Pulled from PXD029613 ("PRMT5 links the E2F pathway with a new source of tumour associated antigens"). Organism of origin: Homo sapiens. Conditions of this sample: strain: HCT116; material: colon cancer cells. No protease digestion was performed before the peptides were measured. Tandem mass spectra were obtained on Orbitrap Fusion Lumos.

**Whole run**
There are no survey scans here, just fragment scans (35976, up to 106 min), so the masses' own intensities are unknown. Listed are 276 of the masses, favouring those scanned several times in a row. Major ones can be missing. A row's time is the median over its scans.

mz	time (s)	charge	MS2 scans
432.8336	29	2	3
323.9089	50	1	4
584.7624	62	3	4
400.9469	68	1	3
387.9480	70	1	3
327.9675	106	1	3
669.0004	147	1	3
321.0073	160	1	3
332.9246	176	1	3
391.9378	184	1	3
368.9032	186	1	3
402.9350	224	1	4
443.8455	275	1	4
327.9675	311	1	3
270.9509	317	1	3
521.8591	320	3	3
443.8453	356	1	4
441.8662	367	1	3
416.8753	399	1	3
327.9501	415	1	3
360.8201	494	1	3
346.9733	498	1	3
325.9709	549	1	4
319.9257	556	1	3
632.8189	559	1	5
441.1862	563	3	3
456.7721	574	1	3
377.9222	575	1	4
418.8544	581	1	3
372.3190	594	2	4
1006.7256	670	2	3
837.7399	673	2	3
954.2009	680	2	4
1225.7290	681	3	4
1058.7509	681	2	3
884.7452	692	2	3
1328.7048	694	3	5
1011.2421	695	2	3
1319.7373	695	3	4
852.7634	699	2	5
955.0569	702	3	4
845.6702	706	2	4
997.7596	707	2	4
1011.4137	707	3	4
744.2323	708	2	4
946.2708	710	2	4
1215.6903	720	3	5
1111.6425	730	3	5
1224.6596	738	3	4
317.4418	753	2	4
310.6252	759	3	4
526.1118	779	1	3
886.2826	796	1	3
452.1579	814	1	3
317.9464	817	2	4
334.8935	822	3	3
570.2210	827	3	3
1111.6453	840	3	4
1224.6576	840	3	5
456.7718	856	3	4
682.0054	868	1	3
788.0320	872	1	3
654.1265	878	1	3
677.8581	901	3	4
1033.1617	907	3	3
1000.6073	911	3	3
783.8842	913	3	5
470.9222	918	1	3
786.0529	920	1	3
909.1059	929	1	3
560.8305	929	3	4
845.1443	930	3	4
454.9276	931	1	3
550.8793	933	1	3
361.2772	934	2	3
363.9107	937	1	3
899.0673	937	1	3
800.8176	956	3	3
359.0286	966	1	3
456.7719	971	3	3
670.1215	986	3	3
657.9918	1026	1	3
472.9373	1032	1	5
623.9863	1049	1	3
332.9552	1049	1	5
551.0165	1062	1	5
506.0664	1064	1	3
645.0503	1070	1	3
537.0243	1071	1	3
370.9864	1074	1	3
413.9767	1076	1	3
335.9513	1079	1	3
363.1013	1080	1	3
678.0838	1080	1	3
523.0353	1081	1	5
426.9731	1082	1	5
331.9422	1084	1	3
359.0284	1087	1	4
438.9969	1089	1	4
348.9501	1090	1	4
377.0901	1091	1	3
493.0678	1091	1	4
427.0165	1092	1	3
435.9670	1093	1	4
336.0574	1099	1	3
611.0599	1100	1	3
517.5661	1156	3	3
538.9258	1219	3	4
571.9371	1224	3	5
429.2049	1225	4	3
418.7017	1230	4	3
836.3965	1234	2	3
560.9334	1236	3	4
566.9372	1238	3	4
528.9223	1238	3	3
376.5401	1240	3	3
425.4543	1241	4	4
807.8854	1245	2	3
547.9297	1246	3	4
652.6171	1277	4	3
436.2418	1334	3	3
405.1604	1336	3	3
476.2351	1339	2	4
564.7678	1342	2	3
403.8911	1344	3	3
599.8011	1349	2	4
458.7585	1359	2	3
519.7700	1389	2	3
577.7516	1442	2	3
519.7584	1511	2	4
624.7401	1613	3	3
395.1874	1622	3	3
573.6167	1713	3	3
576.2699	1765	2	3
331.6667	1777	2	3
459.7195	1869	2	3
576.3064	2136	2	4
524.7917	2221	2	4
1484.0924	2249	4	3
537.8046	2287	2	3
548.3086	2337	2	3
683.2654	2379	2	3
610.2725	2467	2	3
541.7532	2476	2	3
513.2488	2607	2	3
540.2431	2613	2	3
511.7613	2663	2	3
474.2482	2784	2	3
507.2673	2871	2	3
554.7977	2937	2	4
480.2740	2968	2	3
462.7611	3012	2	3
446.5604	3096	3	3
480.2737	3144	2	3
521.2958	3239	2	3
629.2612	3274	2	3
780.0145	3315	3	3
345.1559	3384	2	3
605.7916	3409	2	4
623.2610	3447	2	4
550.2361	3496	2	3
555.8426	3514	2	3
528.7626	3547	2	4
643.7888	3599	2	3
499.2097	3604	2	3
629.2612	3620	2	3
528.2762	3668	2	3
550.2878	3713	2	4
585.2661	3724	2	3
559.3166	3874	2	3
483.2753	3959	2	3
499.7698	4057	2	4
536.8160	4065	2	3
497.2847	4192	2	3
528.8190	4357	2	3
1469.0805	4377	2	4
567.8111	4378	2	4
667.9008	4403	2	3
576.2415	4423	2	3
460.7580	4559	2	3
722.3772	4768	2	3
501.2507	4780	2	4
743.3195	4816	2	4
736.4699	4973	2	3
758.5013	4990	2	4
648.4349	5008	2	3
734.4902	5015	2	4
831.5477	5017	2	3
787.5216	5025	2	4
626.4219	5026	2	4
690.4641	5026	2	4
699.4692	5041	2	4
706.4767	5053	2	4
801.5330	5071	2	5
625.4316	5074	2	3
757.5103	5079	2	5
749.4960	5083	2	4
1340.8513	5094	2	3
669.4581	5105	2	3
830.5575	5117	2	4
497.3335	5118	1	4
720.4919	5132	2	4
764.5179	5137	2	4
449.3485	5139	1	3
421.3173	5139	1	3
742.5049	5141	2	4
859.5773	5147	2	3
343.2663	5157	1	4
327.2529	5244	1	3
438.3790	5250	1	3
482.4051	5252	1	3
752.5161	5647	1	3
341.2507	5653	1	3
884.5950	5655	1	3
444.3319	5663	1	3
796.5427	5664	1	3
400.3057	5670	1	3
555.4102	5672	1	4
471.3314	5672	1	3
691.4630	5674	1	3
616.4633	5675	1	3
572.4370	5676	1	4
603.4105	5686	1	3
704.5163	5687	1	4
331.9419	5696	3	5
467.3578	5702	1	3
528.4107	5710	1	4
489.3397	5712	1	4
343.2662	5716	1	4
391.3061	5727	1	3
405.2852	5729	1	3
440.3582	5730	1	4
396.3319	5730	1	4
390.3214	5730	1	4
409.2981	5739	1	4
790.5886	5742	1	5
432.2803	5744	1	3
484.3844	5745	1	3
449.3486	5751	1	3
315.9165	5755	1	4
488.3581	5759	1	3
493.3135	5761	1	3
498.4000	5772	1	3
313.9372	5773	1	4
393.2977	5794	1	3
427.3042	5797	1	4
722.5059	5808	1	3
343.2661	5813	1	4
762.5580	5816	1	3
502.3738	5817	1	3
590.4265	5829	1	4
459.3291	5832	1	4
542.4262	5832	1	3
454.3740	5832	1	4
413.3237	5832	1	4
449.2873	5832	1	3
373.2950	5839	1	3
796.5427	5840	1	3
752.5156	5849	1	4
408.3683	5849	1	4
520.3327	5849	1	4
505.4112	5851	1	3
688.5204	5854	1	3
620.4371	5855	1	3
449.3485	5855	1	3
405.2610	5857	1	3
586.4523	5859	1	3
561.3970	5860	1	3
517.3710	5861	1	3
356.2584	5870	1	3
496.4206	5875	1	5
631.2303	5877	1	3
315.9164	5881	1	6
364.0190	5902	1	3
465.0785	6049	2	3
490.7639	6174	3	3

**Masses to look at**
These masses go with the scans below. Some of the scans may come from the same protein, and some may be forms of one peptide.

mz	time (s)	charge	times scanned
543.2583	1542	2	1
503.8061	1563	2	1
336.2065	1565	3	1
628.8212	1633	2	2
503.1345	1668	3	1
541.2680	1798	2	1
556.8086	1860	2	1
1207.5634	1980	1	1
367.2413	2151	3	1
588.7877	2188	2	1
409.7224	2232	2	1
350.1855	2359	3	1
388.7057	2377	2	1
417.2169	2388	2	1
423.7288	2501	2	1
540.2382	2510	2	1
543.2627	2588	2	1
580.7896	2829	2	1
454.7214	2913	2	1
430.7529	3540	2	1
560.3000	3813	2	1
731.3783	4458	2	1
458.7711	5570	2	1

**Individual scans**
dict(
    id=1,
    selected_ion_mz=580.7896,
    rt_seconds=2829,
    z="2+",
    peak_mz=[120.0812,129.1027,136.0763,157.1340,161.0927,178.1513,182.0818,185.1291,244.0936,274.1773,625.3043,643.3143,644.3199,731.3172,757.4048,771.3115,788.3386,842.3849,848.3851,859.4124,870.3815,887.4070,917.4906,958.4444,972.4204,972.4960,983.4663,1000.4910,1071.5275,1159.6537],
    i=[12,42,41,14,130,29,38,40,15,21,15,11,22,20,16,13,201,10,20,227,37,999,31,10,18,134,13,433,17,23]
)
Putative peptide: NEAREMGVIAA
Est. probability: 99%
Source protein: Cold shock domain-containing protein E1 (CSDE1, O75534)
Annotation: b(8) at 887.4070; b(9) at 1000.4910; a(8) at 859.4124; b(7) at 788.3386; a(9) at 972.4960; y(2) at 161.0927; internal IA at 185.1291; b(8)-17 at 870.3815; y(9) at 917.4906; y(3) at 274.1773; b(6) at 731.3172; b(10) at 1071.5275; b(2) at 244.0936; internal IA-28 at 157.1340; b(7)-17 at 771.3115; b(9)-17 at 983.4663

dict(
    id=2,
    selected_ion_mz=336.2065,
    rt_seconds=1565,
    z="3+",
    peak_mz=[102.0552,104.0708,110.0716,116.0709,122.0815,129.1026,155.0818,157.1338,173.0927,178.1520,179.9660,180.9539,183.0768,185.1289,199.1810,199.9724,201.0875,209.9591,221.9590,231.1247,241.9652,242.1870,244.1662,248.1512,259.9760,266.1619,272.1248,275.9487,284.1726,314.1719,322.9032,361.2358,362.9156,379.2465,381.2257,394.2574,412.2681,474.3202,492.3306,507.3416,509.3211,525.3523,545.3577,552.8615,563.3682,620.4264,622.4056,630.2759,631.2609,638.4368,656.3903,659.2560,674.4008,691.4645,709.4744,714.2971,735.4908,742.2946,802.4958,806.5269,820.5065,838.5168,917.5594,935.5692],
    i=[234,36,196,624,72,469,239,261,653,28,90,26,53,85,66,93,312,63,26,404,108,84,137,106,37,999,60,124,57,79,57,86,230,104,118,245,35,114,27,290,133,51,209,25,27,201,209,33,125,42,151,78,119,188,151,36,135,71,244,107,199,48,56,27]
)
Putative peptide: AEALIKHKP
Est. probability: 99%
Source protein: T-complex protein 1 subunit zeta (CCT6A, P40227)
Annotation: a(2) at 173.0927; y(1) at 116.0709; b(2) at 201.0875; internal IKHK at 507.3416; internal KHK at 394.2574; E immonium at 102.0552; y(5) at 622.4056; H immonium at 110.0716; y(2) at 244.1662; y(6) at 735.4908; y(4) at 509.3211; y(3) at 381.2257; y(7) at 806.5269; internal IKH at 379.2465; internal EAL at 314.1719; b(3) at 272.1248; y(8)-18 at 917.5594; b(2)-18 at 183.0768; internal LIKH at 492.3306; y(8) at 935.5692

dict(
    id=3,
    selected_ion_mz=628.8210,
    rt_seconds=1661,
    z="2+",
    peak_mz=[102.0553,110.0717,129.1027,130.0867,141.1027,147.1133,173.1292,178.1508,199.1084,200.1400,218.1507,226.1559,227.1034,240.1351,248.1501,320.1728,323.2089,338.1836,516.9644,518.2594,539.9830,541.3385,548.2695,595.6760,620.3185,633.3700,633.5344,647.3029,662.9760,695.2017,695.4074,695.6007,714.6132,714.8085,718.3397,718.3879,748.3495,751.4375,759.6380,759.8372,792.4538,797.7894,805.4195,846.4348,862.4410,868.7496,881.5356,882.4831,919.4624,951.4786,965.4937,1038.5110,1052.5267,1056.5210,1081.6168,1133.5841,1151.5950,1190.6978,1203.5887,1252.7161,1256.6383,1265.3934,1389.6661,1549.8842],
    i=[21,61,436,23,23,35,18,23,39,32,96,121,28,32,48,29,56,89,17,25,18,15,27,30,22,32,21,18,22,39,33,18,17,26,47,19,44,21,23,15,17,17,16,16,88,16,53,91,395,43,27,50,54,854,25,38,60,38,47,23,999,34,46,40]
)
Putative peptide: SIHGGSGGRGVSVS
Est. probability: 99%
Source protein: Keratin, type I cytoskeletal 19 (KRT19, P08727) (or a close relative)
Annotation: parent at 1256.6383; y(12) at 1056.5210; y(11) at 919.4624; b(3) at 338.1836; y(10) at 862.4410; H immonium at 110.0717; b(13) at 1151.5950; b(12) at 1052.5267; y(12)-18 at 1038.5110; b(13)-18 at 1133.5841; b(3)-18 at 320.1728; b(11) at 965.4937; b(12)-17^2 at 518.2594; y(8) at 718.3879; a(2) at 173.1292; y(9) at 805.4195

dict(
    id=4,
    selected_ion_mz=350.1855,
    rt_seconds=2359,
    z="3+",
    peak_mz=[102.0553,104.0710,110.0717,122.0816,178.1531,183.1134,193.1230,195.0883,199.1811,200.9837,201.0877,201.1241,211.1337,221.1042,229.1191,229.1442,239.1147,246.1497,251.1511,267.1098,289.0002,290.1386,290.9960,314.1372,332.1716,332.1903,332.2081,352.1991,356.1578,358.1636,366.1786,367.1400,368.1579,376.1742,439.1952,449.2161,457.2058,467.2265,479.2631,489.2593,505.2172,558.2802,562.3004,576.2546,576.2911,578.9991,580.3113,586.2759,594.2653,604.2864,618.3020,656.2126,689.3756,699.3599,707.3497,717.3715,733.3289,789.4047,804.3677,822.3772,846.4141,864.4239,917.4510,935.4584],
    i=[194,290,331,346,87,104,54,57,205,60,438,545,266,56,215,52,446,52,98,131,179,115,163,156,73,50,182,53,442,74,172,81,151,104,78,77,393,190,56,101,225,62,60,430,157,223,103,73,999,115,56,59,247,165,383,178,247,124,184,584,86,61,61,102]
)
Putative peptide: LLDIHTHEA
Est. probability: 99%
Source protein: Integrator complex subunit 8 (INTS8, Q75QN2)
Annotation: y(5) at 594.2653; y(7) at 822.3772; y(3) at 356.1578; y(2)-18 at 201.0877; y(5)-18 at 576.2546; y(4) at 457.2058; y(6) at 707.3497; H immonium at 110.0717; internal HTHE at 505.2172; a(2) at 199.1811; E immonium at 102.0553; internal DIHT at 467.2265; y(7)-18 at 804.3677; internal DIH at 366.1786; internal THE at 368.1579; internal HTH at 376.1742; y(8) at 935.4584; internal IHTH at 489.2593; y(4)-18 at 439.1952; internal HTH-18 at 358.1636; y(8)-18 at 917.4510; internal LDIH at 479.2631; internal IHT at 352.1991

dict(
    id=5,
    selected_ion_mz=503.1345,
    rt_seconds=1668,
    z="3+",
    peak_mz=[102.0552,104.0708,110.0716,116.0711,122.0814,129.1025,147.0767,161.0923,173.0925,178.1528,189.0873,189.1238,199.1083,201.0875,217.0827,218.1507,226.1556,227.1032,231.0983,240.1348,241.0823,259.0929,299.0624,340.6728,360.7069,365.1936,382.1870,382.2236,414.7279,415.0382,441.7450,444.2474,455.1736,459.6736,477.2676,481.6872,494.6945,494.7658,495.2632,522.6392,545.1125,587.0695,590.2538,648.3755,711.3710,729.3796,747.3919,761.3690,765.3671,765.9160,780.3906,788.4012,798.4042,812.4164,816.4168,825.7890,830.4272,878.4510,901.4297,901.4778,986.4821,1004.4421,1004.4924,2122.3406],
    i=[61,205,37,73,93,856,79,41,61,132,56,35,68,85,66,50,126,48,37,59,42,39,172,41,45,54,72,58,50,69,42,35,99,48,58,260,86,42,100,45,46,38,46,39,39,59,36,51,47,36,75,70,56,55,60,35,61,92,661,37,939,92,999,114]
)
Putative peptide: none found

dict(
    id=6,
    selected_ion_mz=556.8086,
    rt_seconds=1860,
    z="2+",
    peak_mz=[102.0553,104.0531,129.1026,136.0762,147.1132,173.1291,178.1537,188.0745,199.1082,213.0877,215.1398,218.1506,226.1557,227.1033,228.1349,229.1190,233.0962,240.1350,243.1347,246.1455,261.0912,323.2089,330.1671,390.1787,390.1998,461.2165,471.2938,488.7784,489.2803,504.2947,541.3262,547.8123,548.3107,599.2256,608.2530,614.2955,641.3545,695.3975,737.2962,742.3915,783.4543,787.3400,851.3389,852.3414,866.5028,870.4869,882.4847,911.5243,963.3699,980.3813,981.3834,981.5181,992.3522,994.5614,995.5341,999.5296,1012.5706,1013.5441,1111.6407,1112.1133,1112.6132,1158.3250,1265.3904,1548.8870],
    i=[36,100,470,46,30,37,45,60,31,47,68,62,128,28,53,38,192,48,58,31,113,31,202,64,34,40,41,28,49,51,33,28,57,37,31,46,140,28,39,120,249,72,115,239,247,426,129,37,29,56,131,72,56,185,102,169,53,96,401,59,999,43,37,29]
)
Putative peptide: IEKKFHPDV
Est. probability: 99%
Source protein: Ubiquitin-conjugating enzyme E2 T (UBE2T, Q9NPD8)
Annotation: parent at 1112.6132; y(7) at 870.4869; b(6) at 783.4543; y(3) at 330.1671; y(8) at 999.5296; y(6) at 742.3915; b(8) at 995.5341; y(8)-18 at 981.5181; a(2) at 215.1398; b(2) at 243.1347; y(5) at 614.2955; E immonium at 102.0553; internal KKFH at 541.3262
Probably co-isolated: MENEM(ox)AHYA [z=2] - b(2) at 261.0912; y(3) at 390.1787; y(4) at 461.2165; y(5) at 608.2530; y(6) at 737.2962; y(7) at 851.3389; y(8) at 980.3813

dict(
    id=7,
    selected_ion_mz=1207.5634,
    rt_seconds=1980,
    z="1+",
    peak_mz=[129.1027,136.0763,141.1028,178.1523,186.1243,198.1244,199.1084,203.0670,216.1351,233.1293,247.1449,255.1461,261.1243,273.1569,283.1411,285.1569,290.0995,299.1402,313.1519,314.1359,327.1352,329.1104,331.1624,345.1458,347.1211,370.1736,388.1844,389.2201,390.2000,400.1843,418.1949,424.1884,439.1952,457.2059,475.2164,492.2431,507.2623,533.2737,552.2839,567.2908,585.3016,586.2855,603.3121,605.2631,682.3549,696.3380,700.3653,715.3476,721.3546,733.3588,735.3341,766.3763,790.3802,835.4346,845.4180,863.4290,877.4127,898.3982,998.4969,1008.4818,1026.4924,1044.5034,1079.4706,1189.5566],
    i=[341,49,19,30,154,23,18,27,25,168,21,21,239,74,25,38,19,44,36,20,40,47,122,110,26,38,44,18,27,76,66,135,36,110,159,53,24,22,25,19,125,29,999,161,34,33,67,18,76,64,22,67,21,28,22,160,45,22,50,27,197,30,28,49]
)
Putative peptide: KSDSGKPYYY
Est. probability: 99%
Source protein: Pre-mRNA-processing factor 40 homolog A (PRPF40A, O75400)
Annotation: b(6) at 603.3121; internal PY at 261.1243; b(9) at 1026.4924; internal PY-28 at 233.1293; y(4) at 605.2631; b(8) at 863.4290; b(5) at 475.2164; internal GK at 186.1243; internal PYY at 424.1884; b(6)-18 at 585.3016; b(3) at 331.1624; b(5)-18 at 457.2059; y(2) at 345.1458; internal SGK at 273.1569; b(7) at 700.3653; b(4) at 418.1949; y(5) at 733.3588; a(9) at 998.4969; Y immonium at 136.0763; parent-18 at 1189.5566; y(7) at 877.4127; internal DSGK at 388.1844; y(2)-18 at 327.1352; b(7)-18 at 682.3549; b(6)-17 at 586.2855; y(9) at 1079.4706; a(8) at 835.4346; internal SD at 203.0670; b(9)-18 at 1008.4818; a(4) at 390.2000; internal SDSG at 347.1211; b(2) at 216.1351; internal KPYY at 552.2839; b(8)-18 at 845.4180; y(6) at 790.3802; internal SGK-18 at 255.1461; internal SDS at 290.0995; internal KPY at 389.2201

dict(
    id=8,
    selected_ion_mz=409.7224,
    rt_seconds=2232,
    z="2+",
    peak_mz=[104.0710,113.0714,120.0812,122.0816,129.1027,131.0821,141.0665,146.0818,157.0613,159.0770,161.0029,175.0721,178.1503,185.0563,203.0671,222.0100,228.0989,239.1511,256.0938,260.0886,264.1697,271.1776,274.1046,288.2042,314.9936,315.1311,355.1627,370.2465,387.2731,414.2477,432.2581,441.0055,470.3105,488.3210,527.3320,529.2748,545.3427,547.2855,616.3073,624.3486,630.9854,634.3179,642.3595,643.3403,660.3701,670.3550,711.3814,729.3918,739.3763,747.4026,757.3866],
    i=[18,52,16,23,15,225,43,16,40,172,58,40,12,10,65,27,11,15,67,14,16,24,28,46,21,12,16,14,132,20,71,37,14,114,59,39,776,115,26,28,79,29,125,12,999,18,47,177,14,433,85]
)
Putative peptide: ASDGTVRL
Est. probability: 95%
Source protein: Heterogeneous nuclear ribonucleoprotein H3 (HNRNPH3, P31942)
Annotation: y(6) at 660.3701; y(5) at 545.3427; y(7) at 747.4026; a(2) at 131.0821; y(7)-18 at 729.3918; b(2) at 159.0770; y(3) at 387.2731; y(6)-18 at 642.3595; y(4) at 488.3210; b(3)-18 at 256.0938; internal SD at 203.0671; y(5)-18 at 527.3320; y(2) at 288.2042; b(2)-18 at 141.0665; internal SD-28 at 175.0721; b(3) at 274.1046; y(2)-17 at 271.1776; internal GTVR at 414.2477; y(5)-18^2 at 264.1697; y(4)-18 at 470.3105; internal SDG at 260.0886; y(3)-17 at 370.2465; y(6)-17 at 643.3403; internal SD-18 at 185.0563

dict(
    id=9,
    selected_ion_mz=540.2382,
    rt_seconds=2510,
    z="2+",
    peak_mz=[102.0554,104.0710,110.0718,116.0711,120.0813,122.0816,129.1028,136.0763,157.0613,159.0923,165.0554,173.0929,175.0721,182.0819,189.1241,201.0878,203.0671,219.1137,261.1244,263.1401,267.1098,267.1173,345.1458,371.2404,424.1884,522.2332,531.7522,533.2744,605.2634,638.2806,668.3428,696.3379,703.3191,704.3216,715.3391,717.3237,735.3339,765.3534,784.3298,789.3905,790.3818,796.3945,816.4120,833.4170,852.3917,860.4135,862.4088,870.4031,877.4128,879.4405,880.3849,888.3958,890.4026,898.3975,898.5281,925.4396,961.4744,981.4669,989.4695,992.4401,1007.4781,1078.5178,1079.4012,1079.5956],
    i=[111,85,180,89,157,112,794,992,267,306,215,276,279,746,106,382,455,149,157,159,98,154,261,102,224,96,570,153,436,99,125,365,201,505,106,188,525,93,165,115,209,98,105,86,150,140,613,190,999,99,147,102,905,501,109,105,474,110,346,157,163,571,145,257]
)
Compared with scan 7, the neutral mass is about 128.09 Da lighter. The peaks in common include that scan's y(2), y(4), y(6) and y(7). Moved by the same mass: that scan's b(3) to 203.0671 (b(2) here), b(8) to 735.3339 (b(7) here), b(9) to 898.3975 (b(8) here).
Putative peptide: SDSGKPYYY
Est. probability: 99%
Source protein: Pre-mRNA-processing factor 40 homolog A (PRPF40A, O75400)
Annotation: y(7) at 877.4128; Y immonium at 136.0763; y(1) at 182.0819; b(7) at 735.3339; b(8) at 898.3975; b(2) at 203.0671; y(4) at 605.2634; a(2) at 175.0721; y(2) at 345.1458; internal PYY at 424.1884; y(6) at 790.3818; a(8) at 870.4031; b(7)-18 at 717.3237; y(8) at 992.4401; b(8)-18 at 880.3849

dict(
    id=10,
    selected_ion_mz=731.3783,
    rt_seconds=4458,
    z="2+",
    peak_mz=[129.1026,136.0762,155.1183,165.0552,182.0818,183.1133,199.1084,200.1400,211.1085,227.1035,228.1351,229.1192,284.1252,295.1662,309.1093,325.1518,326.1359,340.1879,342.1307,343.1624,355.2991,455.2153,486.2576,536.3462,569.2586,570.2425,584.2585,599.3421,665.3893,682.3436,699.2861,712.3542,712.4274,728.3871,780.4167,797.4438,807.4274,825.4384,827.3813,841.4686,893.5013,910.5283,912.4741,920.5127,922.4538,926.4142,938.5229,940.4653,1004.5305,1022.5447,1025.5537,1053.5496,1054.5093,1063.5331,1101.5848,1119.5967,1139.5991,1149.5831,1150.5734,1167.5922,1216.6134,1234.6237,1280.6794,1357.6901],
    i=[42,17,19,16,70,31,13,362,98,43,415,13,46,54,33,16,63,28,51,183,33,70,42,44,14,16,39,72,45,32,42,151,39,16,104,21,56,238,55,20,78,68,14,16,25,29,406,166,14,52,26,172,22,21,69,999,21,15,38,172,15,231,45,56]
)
Putative peptide: NLDPEIDEKLLY
Est. probability: 99%
Source protein: Splicing factor 3B subunit 4 (SF3B4, Q15427)
Annotation: y(9) at 1119.5967; b(2) at 228.1351; a(2) at 200.1400; y(10) at 1234.6237; b(3) at 343.1624; b(10) at 1167.5922; internal PEIDEK at 712.3542; y(6) at 780.4167; b(2)-17 at 211.1085; y(7) at 893.5013; y(1) at 182.0818; internal LDPE at 455.2153; y(9)-18 at 1101.5848; b(3)-17 at 326.1359; y(2) at 295.1662; y(8) at 1022.5447; internal DPE at 342.1307; y(5) at 665.3893; b(11) at 1280.6794; y(4) at 536.3462; internal PE at 227.1035; internal IDEK at 486.2576; internal PEIDE at 584.2585; b(10)-17 at 1150.5734; b(6) at 682.3436; b(8) at 926.4142; internal PEI at 340.1879; b(9) at 1054.5093; a(10) at 1139.5991; Y immonium at 136.0762; b(3)-18 at 325.1518; b(10)-18 at 1149.5831; y(10)-18 at 1216.6134; y(8)-18 at 1004.5305; b(5) at 569.2586; internal LD at 229.1192; internal PE-28 at 199.1084

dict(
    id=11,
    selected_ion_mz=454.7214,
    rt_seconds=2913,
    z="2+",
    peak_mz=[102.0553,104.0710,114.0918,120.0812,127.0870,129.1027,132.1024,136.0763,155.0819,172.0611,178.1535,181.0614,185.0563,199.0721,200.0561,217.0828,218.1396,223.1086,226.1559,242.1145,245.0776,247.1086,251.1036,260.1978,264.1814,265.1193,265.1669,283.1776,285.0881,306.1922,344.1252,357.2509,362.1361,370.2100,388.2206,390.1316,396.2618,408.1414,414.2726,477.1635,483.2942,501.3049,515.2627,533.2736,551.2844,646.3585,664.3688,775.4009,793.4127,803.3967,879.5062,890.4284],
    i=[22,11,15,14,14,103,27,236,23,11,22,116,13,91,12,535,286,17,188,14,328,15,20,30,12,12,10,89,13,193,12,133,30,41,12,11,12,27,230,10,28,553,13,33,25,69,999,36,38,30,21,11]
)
Putative peptide: DEYSGPKL
Est. probability: 99%
Source protein: Serine/threonine-protein phosphatase 5 (PPP5C, P53041)
Annotation: y(6) at 664.3688; y(5) at 501.3049; a(2) at 217.0828; b(2) at 245.0776; Y immonium at 136.0763; y(4) at 414.2726; internal PK at 226.1559; y(3) at 357.2509; internal GPK at 283.1776; y(6)-18 at 646.3585; internal SGPK at 370.2100; y(7) at 793.4127; y(7)-18 at 775.4009; y(2) at 260.1978; y(5)-18 at 483.2942; y(1) at 132.1024; b(3) at 408.1414; internal GP at 155.0819; E immonium at 102.0553; internal YS at 251.1036; internal YS-28 at 223.1086; y(1)-18 at 114.0918; internal GP-28 at 127.0870; internal SGP at 242.1145; y(4)-18 at 396.2618; b(3)-18 at 390.1316; b(4)-18 at 477.1635

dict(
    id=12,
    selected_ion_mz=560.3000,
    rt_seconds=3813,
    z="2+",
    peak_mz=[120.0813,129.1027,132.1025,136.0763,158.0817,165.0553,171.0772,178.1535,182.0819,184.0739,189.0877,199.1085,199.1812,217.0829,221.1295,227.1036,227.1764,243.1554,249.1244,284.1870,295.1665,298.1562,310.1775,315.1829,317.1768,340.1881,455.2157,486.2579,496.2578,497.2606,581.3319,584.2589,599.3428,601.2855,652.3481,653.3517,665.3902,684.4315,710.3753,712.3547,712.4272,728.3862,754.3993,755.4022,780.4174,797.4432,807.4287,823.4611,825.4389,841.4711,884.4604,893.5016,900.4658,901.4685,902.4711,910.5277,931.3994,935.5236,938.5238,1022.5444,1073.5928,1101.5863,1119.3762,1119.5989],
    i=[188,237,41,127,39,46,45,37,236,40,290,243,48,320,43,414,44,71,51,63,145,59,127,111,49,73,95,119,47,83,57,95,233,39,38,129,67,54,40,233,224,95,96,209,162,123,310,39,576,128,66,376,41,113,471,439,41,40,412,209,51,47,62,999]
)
Compared with scan 10, this peptide measures about 342.16 Da lighter. Shared peaks include scan 10's y(1), y(2), y(5), y(6), y(7) and y(8). Shifted by that mass: scan 10's b(5) to 227.1036 (b(2) here), b(6) to 340.1881 (b(3) here), b(8) to 584.2589 (b(5) here), b(9) to 712.3547 (b(6) here), b(10) to 825.4389 (b(7) here).
Putative peptide: PEIDEKLLY
Est. probability: 99%
Source protein: Splicing factor 3B subunit 4 (SF3B4, Q15427)
Annotation: parent at 1119.5989; b(7) at 825.4389; a(8) at 910.5277; b(2) at 227.1036; b(8) at 938.5238; y(7) at 893.5016; b(7)-18 at 807.4287; a(2) at 199.1085; y(1) at 182.0819; b(6) at 712.3547; y(8) at 1022.5444; y(6) at 780.4174; y(2) at 295.1665; Y immonium at 136.0763; a(7) at 797.4432; internal IDEK at 486.2579; b(5) at 584.2589; b(4) at 455.2157; b(3) at 340.1881; y(5) at 665.3902

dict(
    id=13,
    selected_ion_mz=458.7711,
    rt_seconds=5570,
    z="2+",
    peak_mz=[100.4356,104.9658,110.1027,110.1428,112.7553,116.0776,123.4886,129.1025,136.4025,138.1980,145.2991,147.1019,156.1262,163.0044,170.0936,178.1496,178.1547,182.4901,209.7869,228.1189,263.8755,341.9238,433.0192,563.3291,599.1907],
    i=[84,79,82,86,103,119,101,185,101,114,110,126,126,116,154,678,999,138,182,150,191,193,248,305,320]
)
Putative peptide: no reliable match

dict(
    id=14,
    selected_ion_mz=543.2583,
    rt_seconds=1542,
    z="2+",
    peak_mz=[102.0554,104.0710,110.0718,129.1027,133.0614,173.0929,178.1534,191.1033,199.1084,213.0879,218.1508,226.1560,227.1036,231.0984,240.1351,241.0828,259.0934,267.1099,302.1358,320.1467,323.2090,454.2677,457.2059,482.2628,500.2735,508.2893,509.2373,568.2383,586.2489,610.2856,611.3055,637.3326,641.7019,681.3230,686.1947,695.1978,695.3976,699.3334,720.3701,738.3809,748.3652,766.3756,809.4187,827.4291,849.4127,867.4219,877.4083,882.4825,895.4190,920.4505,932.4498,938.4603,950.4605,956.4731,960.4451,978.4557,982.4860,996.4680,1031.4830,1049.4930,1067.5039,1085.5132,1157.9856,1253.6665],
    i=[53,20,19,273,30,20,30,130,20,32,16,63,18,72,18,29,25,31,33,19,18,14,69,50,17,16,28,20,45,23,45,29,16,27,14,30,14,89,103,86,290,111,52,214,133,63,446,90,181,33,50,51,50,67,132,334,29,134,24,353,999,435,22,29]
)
Putative peptide: EEKLEHETA
Est. probability: 99%
Source protein: A-kinase anchor protein 12 (AKAP12, Q02952)
Annotation: b(7)-18 at 877.4083; parent at 1085.5132; b(8)-18 at 978.4557; b(6)-18 at 748.3652; y(7) at 827.4291; b(7) at 895.4190; b(8) at 996.4680; y(2) at 191.1033; b(6) at 766.3756; y(6) at 699.3334; a(6) at 738.3809; a(2) at 231.0984; y(4) at 457.2059; y(8) at 956.4731; a(7) at 867.4219; a(1) at 102.0554; y(7)-18 at 809.4187; y(8)-18 at 938.4603; b(4)-18 at 482.2628; y(5) at 586.2489; b(5)-18 at 611.3055; y(3)-18 at 302.1358; internal EH at 267.1099; b(2)-18 at 241.0828; internal LEHE at 509.2373; y(6)-18 at 681.3230; b(2) at 259.0934; y(5)-18 at 568.2383; y(2)-18 at 173.0929; y(3) at 320.1467; H immonium at 110.0718; b(4) at 500.2735; internal KLEH at 508.2893

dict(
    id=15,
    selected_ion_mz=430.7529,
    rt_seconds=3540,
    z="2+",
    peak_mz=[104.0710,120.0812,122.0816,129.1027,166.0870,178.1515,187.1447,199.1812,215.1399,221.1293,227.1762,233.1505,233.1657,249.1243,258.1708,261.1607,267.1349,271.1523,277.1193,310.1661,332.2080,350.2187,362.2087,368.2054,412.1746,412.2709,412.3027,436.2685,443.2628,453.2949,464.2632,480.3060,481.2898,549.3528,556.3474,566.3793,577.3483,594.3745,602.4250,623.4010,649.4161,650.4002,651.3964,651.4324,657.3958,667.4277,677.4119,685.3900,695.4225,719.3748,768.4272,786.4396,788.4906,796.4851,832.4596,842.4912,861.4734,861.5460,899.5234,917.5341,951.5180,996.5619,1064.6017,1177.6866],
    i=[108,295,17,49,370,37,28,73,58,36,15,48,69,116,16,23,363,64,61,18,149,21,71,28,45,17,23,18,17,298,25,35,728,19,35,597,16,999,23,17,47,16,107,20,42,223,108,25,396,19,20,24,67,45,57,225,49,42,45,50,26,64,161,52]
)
Putative peptide: RGGPILTF
Est. probability: 99%
Source protein: Triple functional domain protein (TRIO, O75962) (or a close relative)
Annotation: b(6) at 594.3745; b(5) at 481.2898; a(6) at 566.3793; b(7) at 695.4225; y(1) at 166.0870; y(2) at 267.1349; a(5) at 453.2949; F immonium at 120.0812; a(7) at 667.4277; y(2)-18 at 249.1243; b(7)-18 at 677.4119; internal IL-28 at 199.1812; y(3)-18 at 362.2087; b(3) at 271.1523; internal LT at 215.1399; b(4) at 368.2054; internal LT-28 at 187.1447; b(5)-17 at 464.2632; b(6)-17 at 577.3483; internal IL at 227.1762

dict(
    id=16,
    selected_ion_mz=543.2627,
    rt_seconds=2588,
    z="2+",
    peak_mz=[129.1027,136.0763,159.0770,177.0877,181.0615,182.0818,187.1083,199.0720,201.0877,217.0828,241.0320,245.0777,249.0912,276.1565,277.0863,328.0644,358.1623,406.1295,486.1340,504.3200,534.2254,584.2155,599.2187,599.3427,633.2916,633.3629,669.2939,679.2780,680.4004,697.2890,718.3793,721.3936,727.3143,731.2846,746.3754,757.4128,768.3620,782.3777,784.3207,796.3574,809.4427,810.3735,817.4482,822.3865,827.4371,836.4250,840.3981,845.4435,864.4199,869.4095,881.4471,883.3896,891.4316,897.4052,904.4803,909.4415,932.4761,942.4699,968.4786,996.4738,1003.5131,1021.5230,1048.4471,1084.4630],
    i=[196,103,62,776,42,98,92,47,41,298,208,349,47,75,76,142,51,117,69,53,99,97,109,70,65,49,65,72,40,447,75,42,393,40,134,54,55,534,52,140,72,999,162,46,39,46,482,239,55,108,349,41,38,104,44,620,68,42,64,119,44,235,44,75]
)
Putative peptide: M(ox)EEKYIVSA
Est. probability: 99%
Source protein: Protein Hook homolog 3 (HOOK3, Q86VS8)
Annotation: b(6) at 810.3735; y(2) at 177.0877; b(7) at 909.4415; a(6) at 782.3777; b(5) at 697.2890; a(7) at 881.4471; b(7)-64 at 845.4435; b(6)-64 at 746.3754; b(8) at 996.4738; b(3) at 406.1295; Y immonium at 136.0763; b(4) at 534.2254; b(2) at 277.0863; y(3) at 276.1565; y(7) at 809.4427; b(5)-18 at 679.2780; b(8)-64 at 932.4761; b(5)-64 at 633.2916; a(5) at 669.2939; a(8) at 968.4786; y(2)-18 at 159.0770; internal KYIV at 504.3200; a(2) at 249.0912; y(6) at 680.4004; b(7)-18 at 891.4316

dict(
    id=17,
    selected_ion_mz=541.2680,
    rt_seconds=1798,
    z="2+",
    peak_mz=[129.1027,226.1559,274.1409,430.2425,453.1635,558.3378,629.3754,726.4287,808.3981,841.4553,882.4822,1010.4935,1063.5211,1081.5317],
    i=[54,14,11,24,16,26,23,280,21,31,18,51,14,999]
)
Putative peptide: (pyro)-QEDPAKRPSA
Est. probability: 99%
Source protein: Triple functional domain protein (TRIO, O75962)
Annotation: parent at 1081.5317; y(7) at 726.4287; y(8) at 841.4553; y(5) at 558.3378; y(4) at 430.2425; y(6) at 629.3754; b(7) at 808.3981; b(4) at 453.1635; y(3) at 274.1409

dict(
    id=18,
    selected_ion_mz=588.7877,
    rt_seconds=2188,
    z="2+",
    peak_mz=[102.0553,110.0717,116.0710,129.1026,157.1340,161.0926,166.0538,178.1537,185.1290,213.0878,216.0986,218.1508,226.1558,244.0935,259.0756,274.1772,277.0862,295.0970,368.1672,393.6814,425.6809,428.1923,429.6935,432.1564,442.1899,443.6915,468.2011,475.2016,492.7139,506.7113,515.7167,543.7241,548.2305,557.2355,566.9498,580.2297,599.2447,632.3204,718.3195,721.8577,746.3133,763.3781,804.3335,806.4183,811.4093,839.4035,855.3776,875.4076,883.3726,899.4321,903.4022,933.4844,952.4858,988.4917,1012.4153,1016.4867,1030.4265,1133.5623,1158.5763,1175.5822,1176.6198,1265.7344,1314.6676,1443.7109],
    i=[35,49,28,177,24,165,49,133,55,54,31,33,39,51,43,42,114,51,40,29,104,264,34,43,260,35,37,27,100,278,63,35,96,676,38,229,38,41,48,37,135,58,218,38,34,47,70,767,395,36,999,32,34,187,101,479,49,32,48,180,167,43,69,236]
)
Compared with scan 1, this peptide measures about 16.00 Da heavier. Shared peaks include that scan's b(2), y(2) and y(3). Moved by the same mass: that scan's b(7) to 804.3335, b(8) to 903.4022, b(9) to 1016.4867, y(9) to 933.4844.
Putative peptide: NEAREM(ox)GVIAA
Est. probability: 90%
Source protein: Cold shock domain-containing protein E1 (CSDE1, O75534)
Annotation: b(8) at 903.4022; a(8) at 875.4076; b(9) at 1016.4867; b(7) at 804.3335; a(9) at 988.4917; y(2) at 161.0926; b(2) at 244.0935; b(8)-64 at 839.4035; y(3) at 274.1772; E immonium at 102.0553; b(8)-17^2 at 443.6915; b(9)-64 at 952.4858; y(9) at 933.4844; a(2) at 216.0986

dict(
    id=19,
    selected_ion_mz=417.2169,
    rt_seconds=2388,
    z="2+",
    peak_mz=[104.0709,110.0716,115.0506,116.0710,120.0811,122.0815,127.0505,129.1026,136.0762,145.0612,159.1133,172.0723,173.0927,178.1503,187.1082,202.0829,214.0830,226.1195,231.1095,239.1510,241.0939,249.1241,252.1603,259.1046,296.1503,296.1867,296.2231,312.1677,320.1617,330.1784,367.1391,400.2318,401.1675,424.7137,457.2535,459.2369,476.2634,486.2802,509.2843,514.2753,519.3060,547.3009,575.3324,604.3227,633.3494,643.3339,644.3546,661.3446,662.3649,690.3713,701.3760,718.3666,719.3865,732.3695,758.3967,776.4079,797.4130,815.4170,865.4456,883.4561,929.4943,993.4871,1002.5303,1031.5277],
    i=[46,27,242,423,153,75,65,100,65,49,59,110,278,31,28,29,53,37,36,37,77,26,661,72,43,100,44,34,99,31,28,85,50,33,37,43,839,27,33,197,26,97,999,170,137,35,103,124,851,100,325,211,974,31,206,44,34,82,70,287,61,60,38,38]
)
Putative peptide: GGGSVRFGP
Est. probability: 99%
Source protein: Keratin, type I cytoskeletal 19 (KRT19, P08727) (or a close relative)
Annotation: y(5) at 575.3324; y(7) at 719.3865; y(6) at 662.3649; y(4) at 476.2634; y(1) at 116.0710; y(7)-18 at 701.3760; y(2) at 173.0927; b(2) at 115.0506; b(8) at 718.3666; y(8)-18 at 758.3967; b(6) at 514.2753; F immonium at 120.0811; a(7) at 633.3494; b(7) at 661.3446; b(3) at 172.0723; y(6)-18 at 644.3546; a(8) at 690.3713; y(3) at 320.1617; internal GSVR at 400.2318; b(4)-18 at 241.0939; b(4) at 259.1046; internal GS-18 at 127.0505; internal SV-28 at 159.1133; internal GS at 145.0612; y(8) at 776.4079; y(4)-17 at 459.2369; a(4) at 231.1095; b(7)-18 at 643.3339; internal GGS at 202.0829; internal SV at 187.1082; a(6) at 486.2802

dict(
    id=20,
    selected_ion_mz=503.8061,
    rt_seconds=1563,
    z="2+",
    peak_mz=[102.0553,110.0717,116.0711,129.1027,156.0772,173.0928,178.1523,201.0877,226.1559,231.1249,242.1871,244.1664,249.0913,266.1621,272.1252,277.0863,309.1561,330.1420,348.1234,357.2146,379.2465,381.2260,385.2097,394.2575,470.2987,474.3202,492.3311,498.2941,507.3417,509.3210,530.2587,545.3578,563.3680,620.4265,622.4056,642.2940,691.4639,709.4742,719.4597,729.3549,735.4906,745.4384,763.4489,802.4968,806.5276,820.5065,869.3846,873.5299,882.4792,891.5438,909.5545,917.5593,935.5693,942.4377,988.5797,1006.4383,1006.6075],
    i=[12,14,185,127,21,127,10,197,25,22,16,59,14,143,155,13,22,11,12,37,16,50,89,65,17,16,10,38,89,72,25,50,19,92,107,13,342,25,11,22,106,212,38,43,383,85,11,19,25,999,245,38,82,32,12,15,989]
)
The same neutral mass as scan 2, in a different charge state and at about the same time. The peaks in common include scan 2's y(1), y(2), y(3), y(4), y(5), y(6), y(7) and y(8).
Putative peptide: AEALIKHKP
Est. probability: 99%
Source protein: T-complex protein 1 subunit zeta (CCT6A, P40227)
Annotation: b(8) at 891.5438; parent at 1006.6075; y(7) at 806.5276; b(7)-18 at 745.4384; b(2) at 201.0877; y(1) at 116.0711; b(3) at 272.1252; internal KH at 266.1621; a(2) at 173.0928; y(5) at 622.4056; y(6) at 735.4906; b(4) at 385.2097; internal IKHK at 507.3417; y(8) at 935.5693; y(4) at 509.3210; internal KHK at 394.2575; y(2) at 244.1664; y(3) at 381.2260; b(7) at 763.4489; y(8)-18 at 917.5593; b(5) at 498.2941; a(4) at 357.2146; y(2)-18 at 226.1559; b(8)-18 at 873.5299; a(5) at 470.2987; internal IKH at 379.2465; internal IK at 242.1871; H immonium at 110.0717; E immonium at 102.0553; internal LIKH at 492.3311

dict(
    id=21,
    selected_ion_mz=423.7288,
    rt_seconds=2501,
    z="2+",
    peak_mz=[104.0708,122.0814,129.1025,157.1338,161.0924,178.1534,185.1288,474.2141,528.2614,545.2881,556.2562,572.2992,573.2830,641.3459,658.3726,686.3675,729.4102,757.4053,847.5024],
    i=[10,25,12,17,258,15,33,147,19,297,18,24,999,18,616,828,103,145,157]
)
Relative to scan 1, this peptide measures about 314.12 Da lighter. Recurring here: that scan's y(2). Shifted by that mass: that scan's b(7) to 474.2141 (b(4) here), b(8) to 573.2830 (b(5) here), b(9) to 686.3675 (b(6) here), b(10) to 757.4053 (b(7) here).
Putative peptide: REMGVIAA
Est. probability: 99%
Source protein: Cold shock domain-containing protein E1 (CSDE1, O75534)
Annotation: b(5) at 573.2830; b(6) at 686.3675; a(6) at 658.3726; a(5) at 545.2881; y(2) at 161.0924; b(4) at 474.2141; b(7) at 757.4053; a(7) at 729.4102; internal IA at 185.1288; b(5)-17 at 556.2562; internal IA-28 at 157.1338

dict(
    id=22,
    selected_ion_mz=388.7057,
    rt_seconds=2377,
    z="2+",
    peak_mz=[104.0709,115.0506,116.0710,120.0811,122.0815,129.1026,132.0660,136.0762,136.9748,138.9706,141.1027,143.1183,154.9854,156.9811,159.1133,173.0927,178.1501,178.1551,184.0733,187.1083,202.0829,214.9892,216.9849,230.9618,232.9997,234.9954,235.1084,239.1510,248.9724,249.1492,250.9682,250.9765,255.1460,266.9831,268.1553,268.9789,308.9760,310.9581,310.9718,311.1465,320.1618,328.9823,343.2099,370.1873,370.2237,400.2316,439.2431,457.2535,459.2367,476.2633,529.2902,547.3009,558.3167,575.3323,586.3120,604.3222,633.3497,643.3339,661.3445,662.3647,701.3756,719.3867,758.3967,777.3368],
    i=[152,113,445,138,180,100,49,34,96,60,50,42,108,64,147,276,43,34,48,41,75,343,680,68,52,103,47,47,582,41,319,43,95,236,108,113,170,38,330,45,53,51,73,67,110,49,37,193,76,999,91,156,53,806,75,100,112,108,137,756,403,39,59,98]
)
Compared with scan 19, the neutral mass is about 57.02 Da lighter. Shared peaks include that scan's b(2), y(1), y(2), y(3), y(4), y(5), y(6) and y(7). Moved by the same mass: that scan's b(4) to 202.0829 (b(3) here), b(6) to 457.2535 (b(5) here), b(7) to 604.3222 (b(6) here), b(8) to 661.3445 (b(7) here).
Putative peptide: GGSVRFGP
Est. probability: 99%
Source protein: Keratin, type I cytoskeletal 19 (KRT19, P08727) (or a close relative)
Annotation: y(4) at 476.2633; y(5) at 575.3323; y(6) at 662.3647; y(1) at 116.0710; y(7)-18 at 701.3756; y(2) at 173.0927; b(5) at 457.2535; internal SV-28 at 159.1133; F immonium at 120.0811; b(7) at 661.3445; b(2) at 115.0506; a(7) at 633.3497; b(7)-18 at 643.3339; b(6) at 604.3222; y(4)-17 at 459.2367; b(3) at 202.0829; b(6)-18 at 586.3120; internal SVR at 343.2099; y(3) at 320.1618; internal GSVR at 400.2316; b(3)-18 at 184.0733; internal SV at 187.1083; y(7) at 719.3867; b(5)-18 at 439.2431

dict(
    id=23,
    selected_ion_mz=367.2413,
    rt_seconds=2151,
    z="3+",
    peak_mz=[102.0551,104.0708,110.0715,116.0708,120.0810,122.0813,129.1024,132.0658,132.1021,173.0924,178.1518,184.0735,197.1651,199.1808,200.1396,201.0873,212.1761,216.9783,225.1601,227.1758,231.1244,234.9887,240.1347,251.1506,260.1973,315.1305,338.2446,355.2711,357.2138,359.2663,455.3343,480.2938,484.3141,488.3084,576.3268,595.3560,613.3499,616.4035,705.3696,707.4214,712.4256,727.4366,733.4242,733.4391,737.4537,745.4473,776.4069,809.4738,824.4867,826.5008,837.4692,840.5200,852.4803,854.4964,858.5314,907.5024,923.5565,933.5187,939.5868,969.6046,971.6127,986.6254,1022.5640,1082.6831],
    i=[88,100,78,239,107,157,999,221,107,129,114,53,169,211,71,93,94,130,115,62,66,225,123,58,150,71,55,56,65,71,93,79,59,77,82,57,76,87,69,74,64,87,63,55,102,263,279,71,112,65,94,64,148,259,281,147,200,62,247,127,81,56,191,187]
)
Putative peptide: KLIEKEVKI
Est. probability: 98%
Source protein: Pleckstrin homology-like domain family B member 2 (PHLDB2, Q86SQ0)
Annotation: y(7) at 858.5314; y(6) at 745.4473; y(2) at 260.1973; b(2)-17 at 225.1601; y(1) at 132.1021; E immonium at 102.0551; y(5) at 616.4035; y(6)-18 at 727.4366; y(8) at 971.6127; y(4) at 488.3084; y(3) at 359.2663; b(7) at 840.5200; b(4) at 484.3141; b(3) at 355.2711; b(3)-17 at 338.2446

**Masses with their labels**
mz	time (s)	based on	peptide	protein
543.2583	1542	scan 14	EEKLEHETA	AKAP12
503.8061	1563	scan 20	AEALIKHKP	CCT6A
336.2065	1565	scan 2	AEALIKHKP	CCT6A
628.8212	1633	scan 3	SIHGGSGGRGVSVS	KRT19 (or a close relative)
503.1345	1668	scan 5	not assigned	-
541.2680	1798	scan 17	(pyro)-QEDPAKRPSA	TRIO
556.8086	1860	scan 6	IEKKFHPDV	UBE2T
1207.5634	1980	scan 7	KSDSGKPYYY	PRPF40A
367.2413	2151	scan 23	KLIEKEVKI	PHLDB2
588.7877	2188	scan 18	NEAREM(ox)GVIAA	CSDE1
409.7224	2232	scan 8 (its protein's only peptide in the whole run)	ASDGTVRL	HNRNPH3 (rests on one peptide)
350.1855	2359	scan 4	LLDIHTHEA	INTS8
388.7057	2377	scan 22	GGSVRFGP	KRT19 (or a close relative)
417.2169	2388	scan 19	GGGSVRFGP	KRT19 (or a close relative)
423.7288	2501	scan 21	REMGVIAA	CSDE1
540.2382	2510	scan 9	SDSGKPYYY	PRPF40A
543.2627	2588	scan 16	M(ox)EEKYIVSA	HOOK3
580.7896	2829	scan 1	NEAREMGVIAA	CSDE1
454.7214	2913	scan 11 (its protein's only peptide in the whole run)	DEYSGPKL	PPP5C (rests on one peptide)
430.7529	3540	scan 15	RGGPILTF	TRIO (or a close relative)
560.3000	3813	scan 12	PEIDEKLLY	SF3B4
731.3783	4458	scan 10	NLDPEIDEKLLY	SF3B4
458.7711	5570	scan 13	not assigned	-

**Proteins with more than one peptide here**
- Scans 1, 18 and 21: 2 peptides of Cold shock domain-containing protein E1 (CSDE1, O75534). These scans cover residues 345-355 of its 798 residues.
- Scans 3, 19 and 22: 3 peptides of Keratin, type I cytoskeletal 19 (KRT19, P08727). These scans cover residues 19-27 and 35-48 of its 400 residues.
- Scans 7 and 9: 2 peptides of Pre-mRNA-processing factor 40 homolog A (PRPF40A, O75400). These scans cover residues 191-200 of its 957 residues.
- Scans 10 and 12: 2 peptides of Splicing factor 3B subunit 4 (SF3B4, Q15427). These scans cover residues 106-117 of its 424 residues.
- Scans 15 and 17: 2 peptides of Triple functional domain protein (TRIO, O75962). These scans cover residues 83-90 and 3032-3041 of its 3097 residues. 1 of the peptides could also come from a close relative.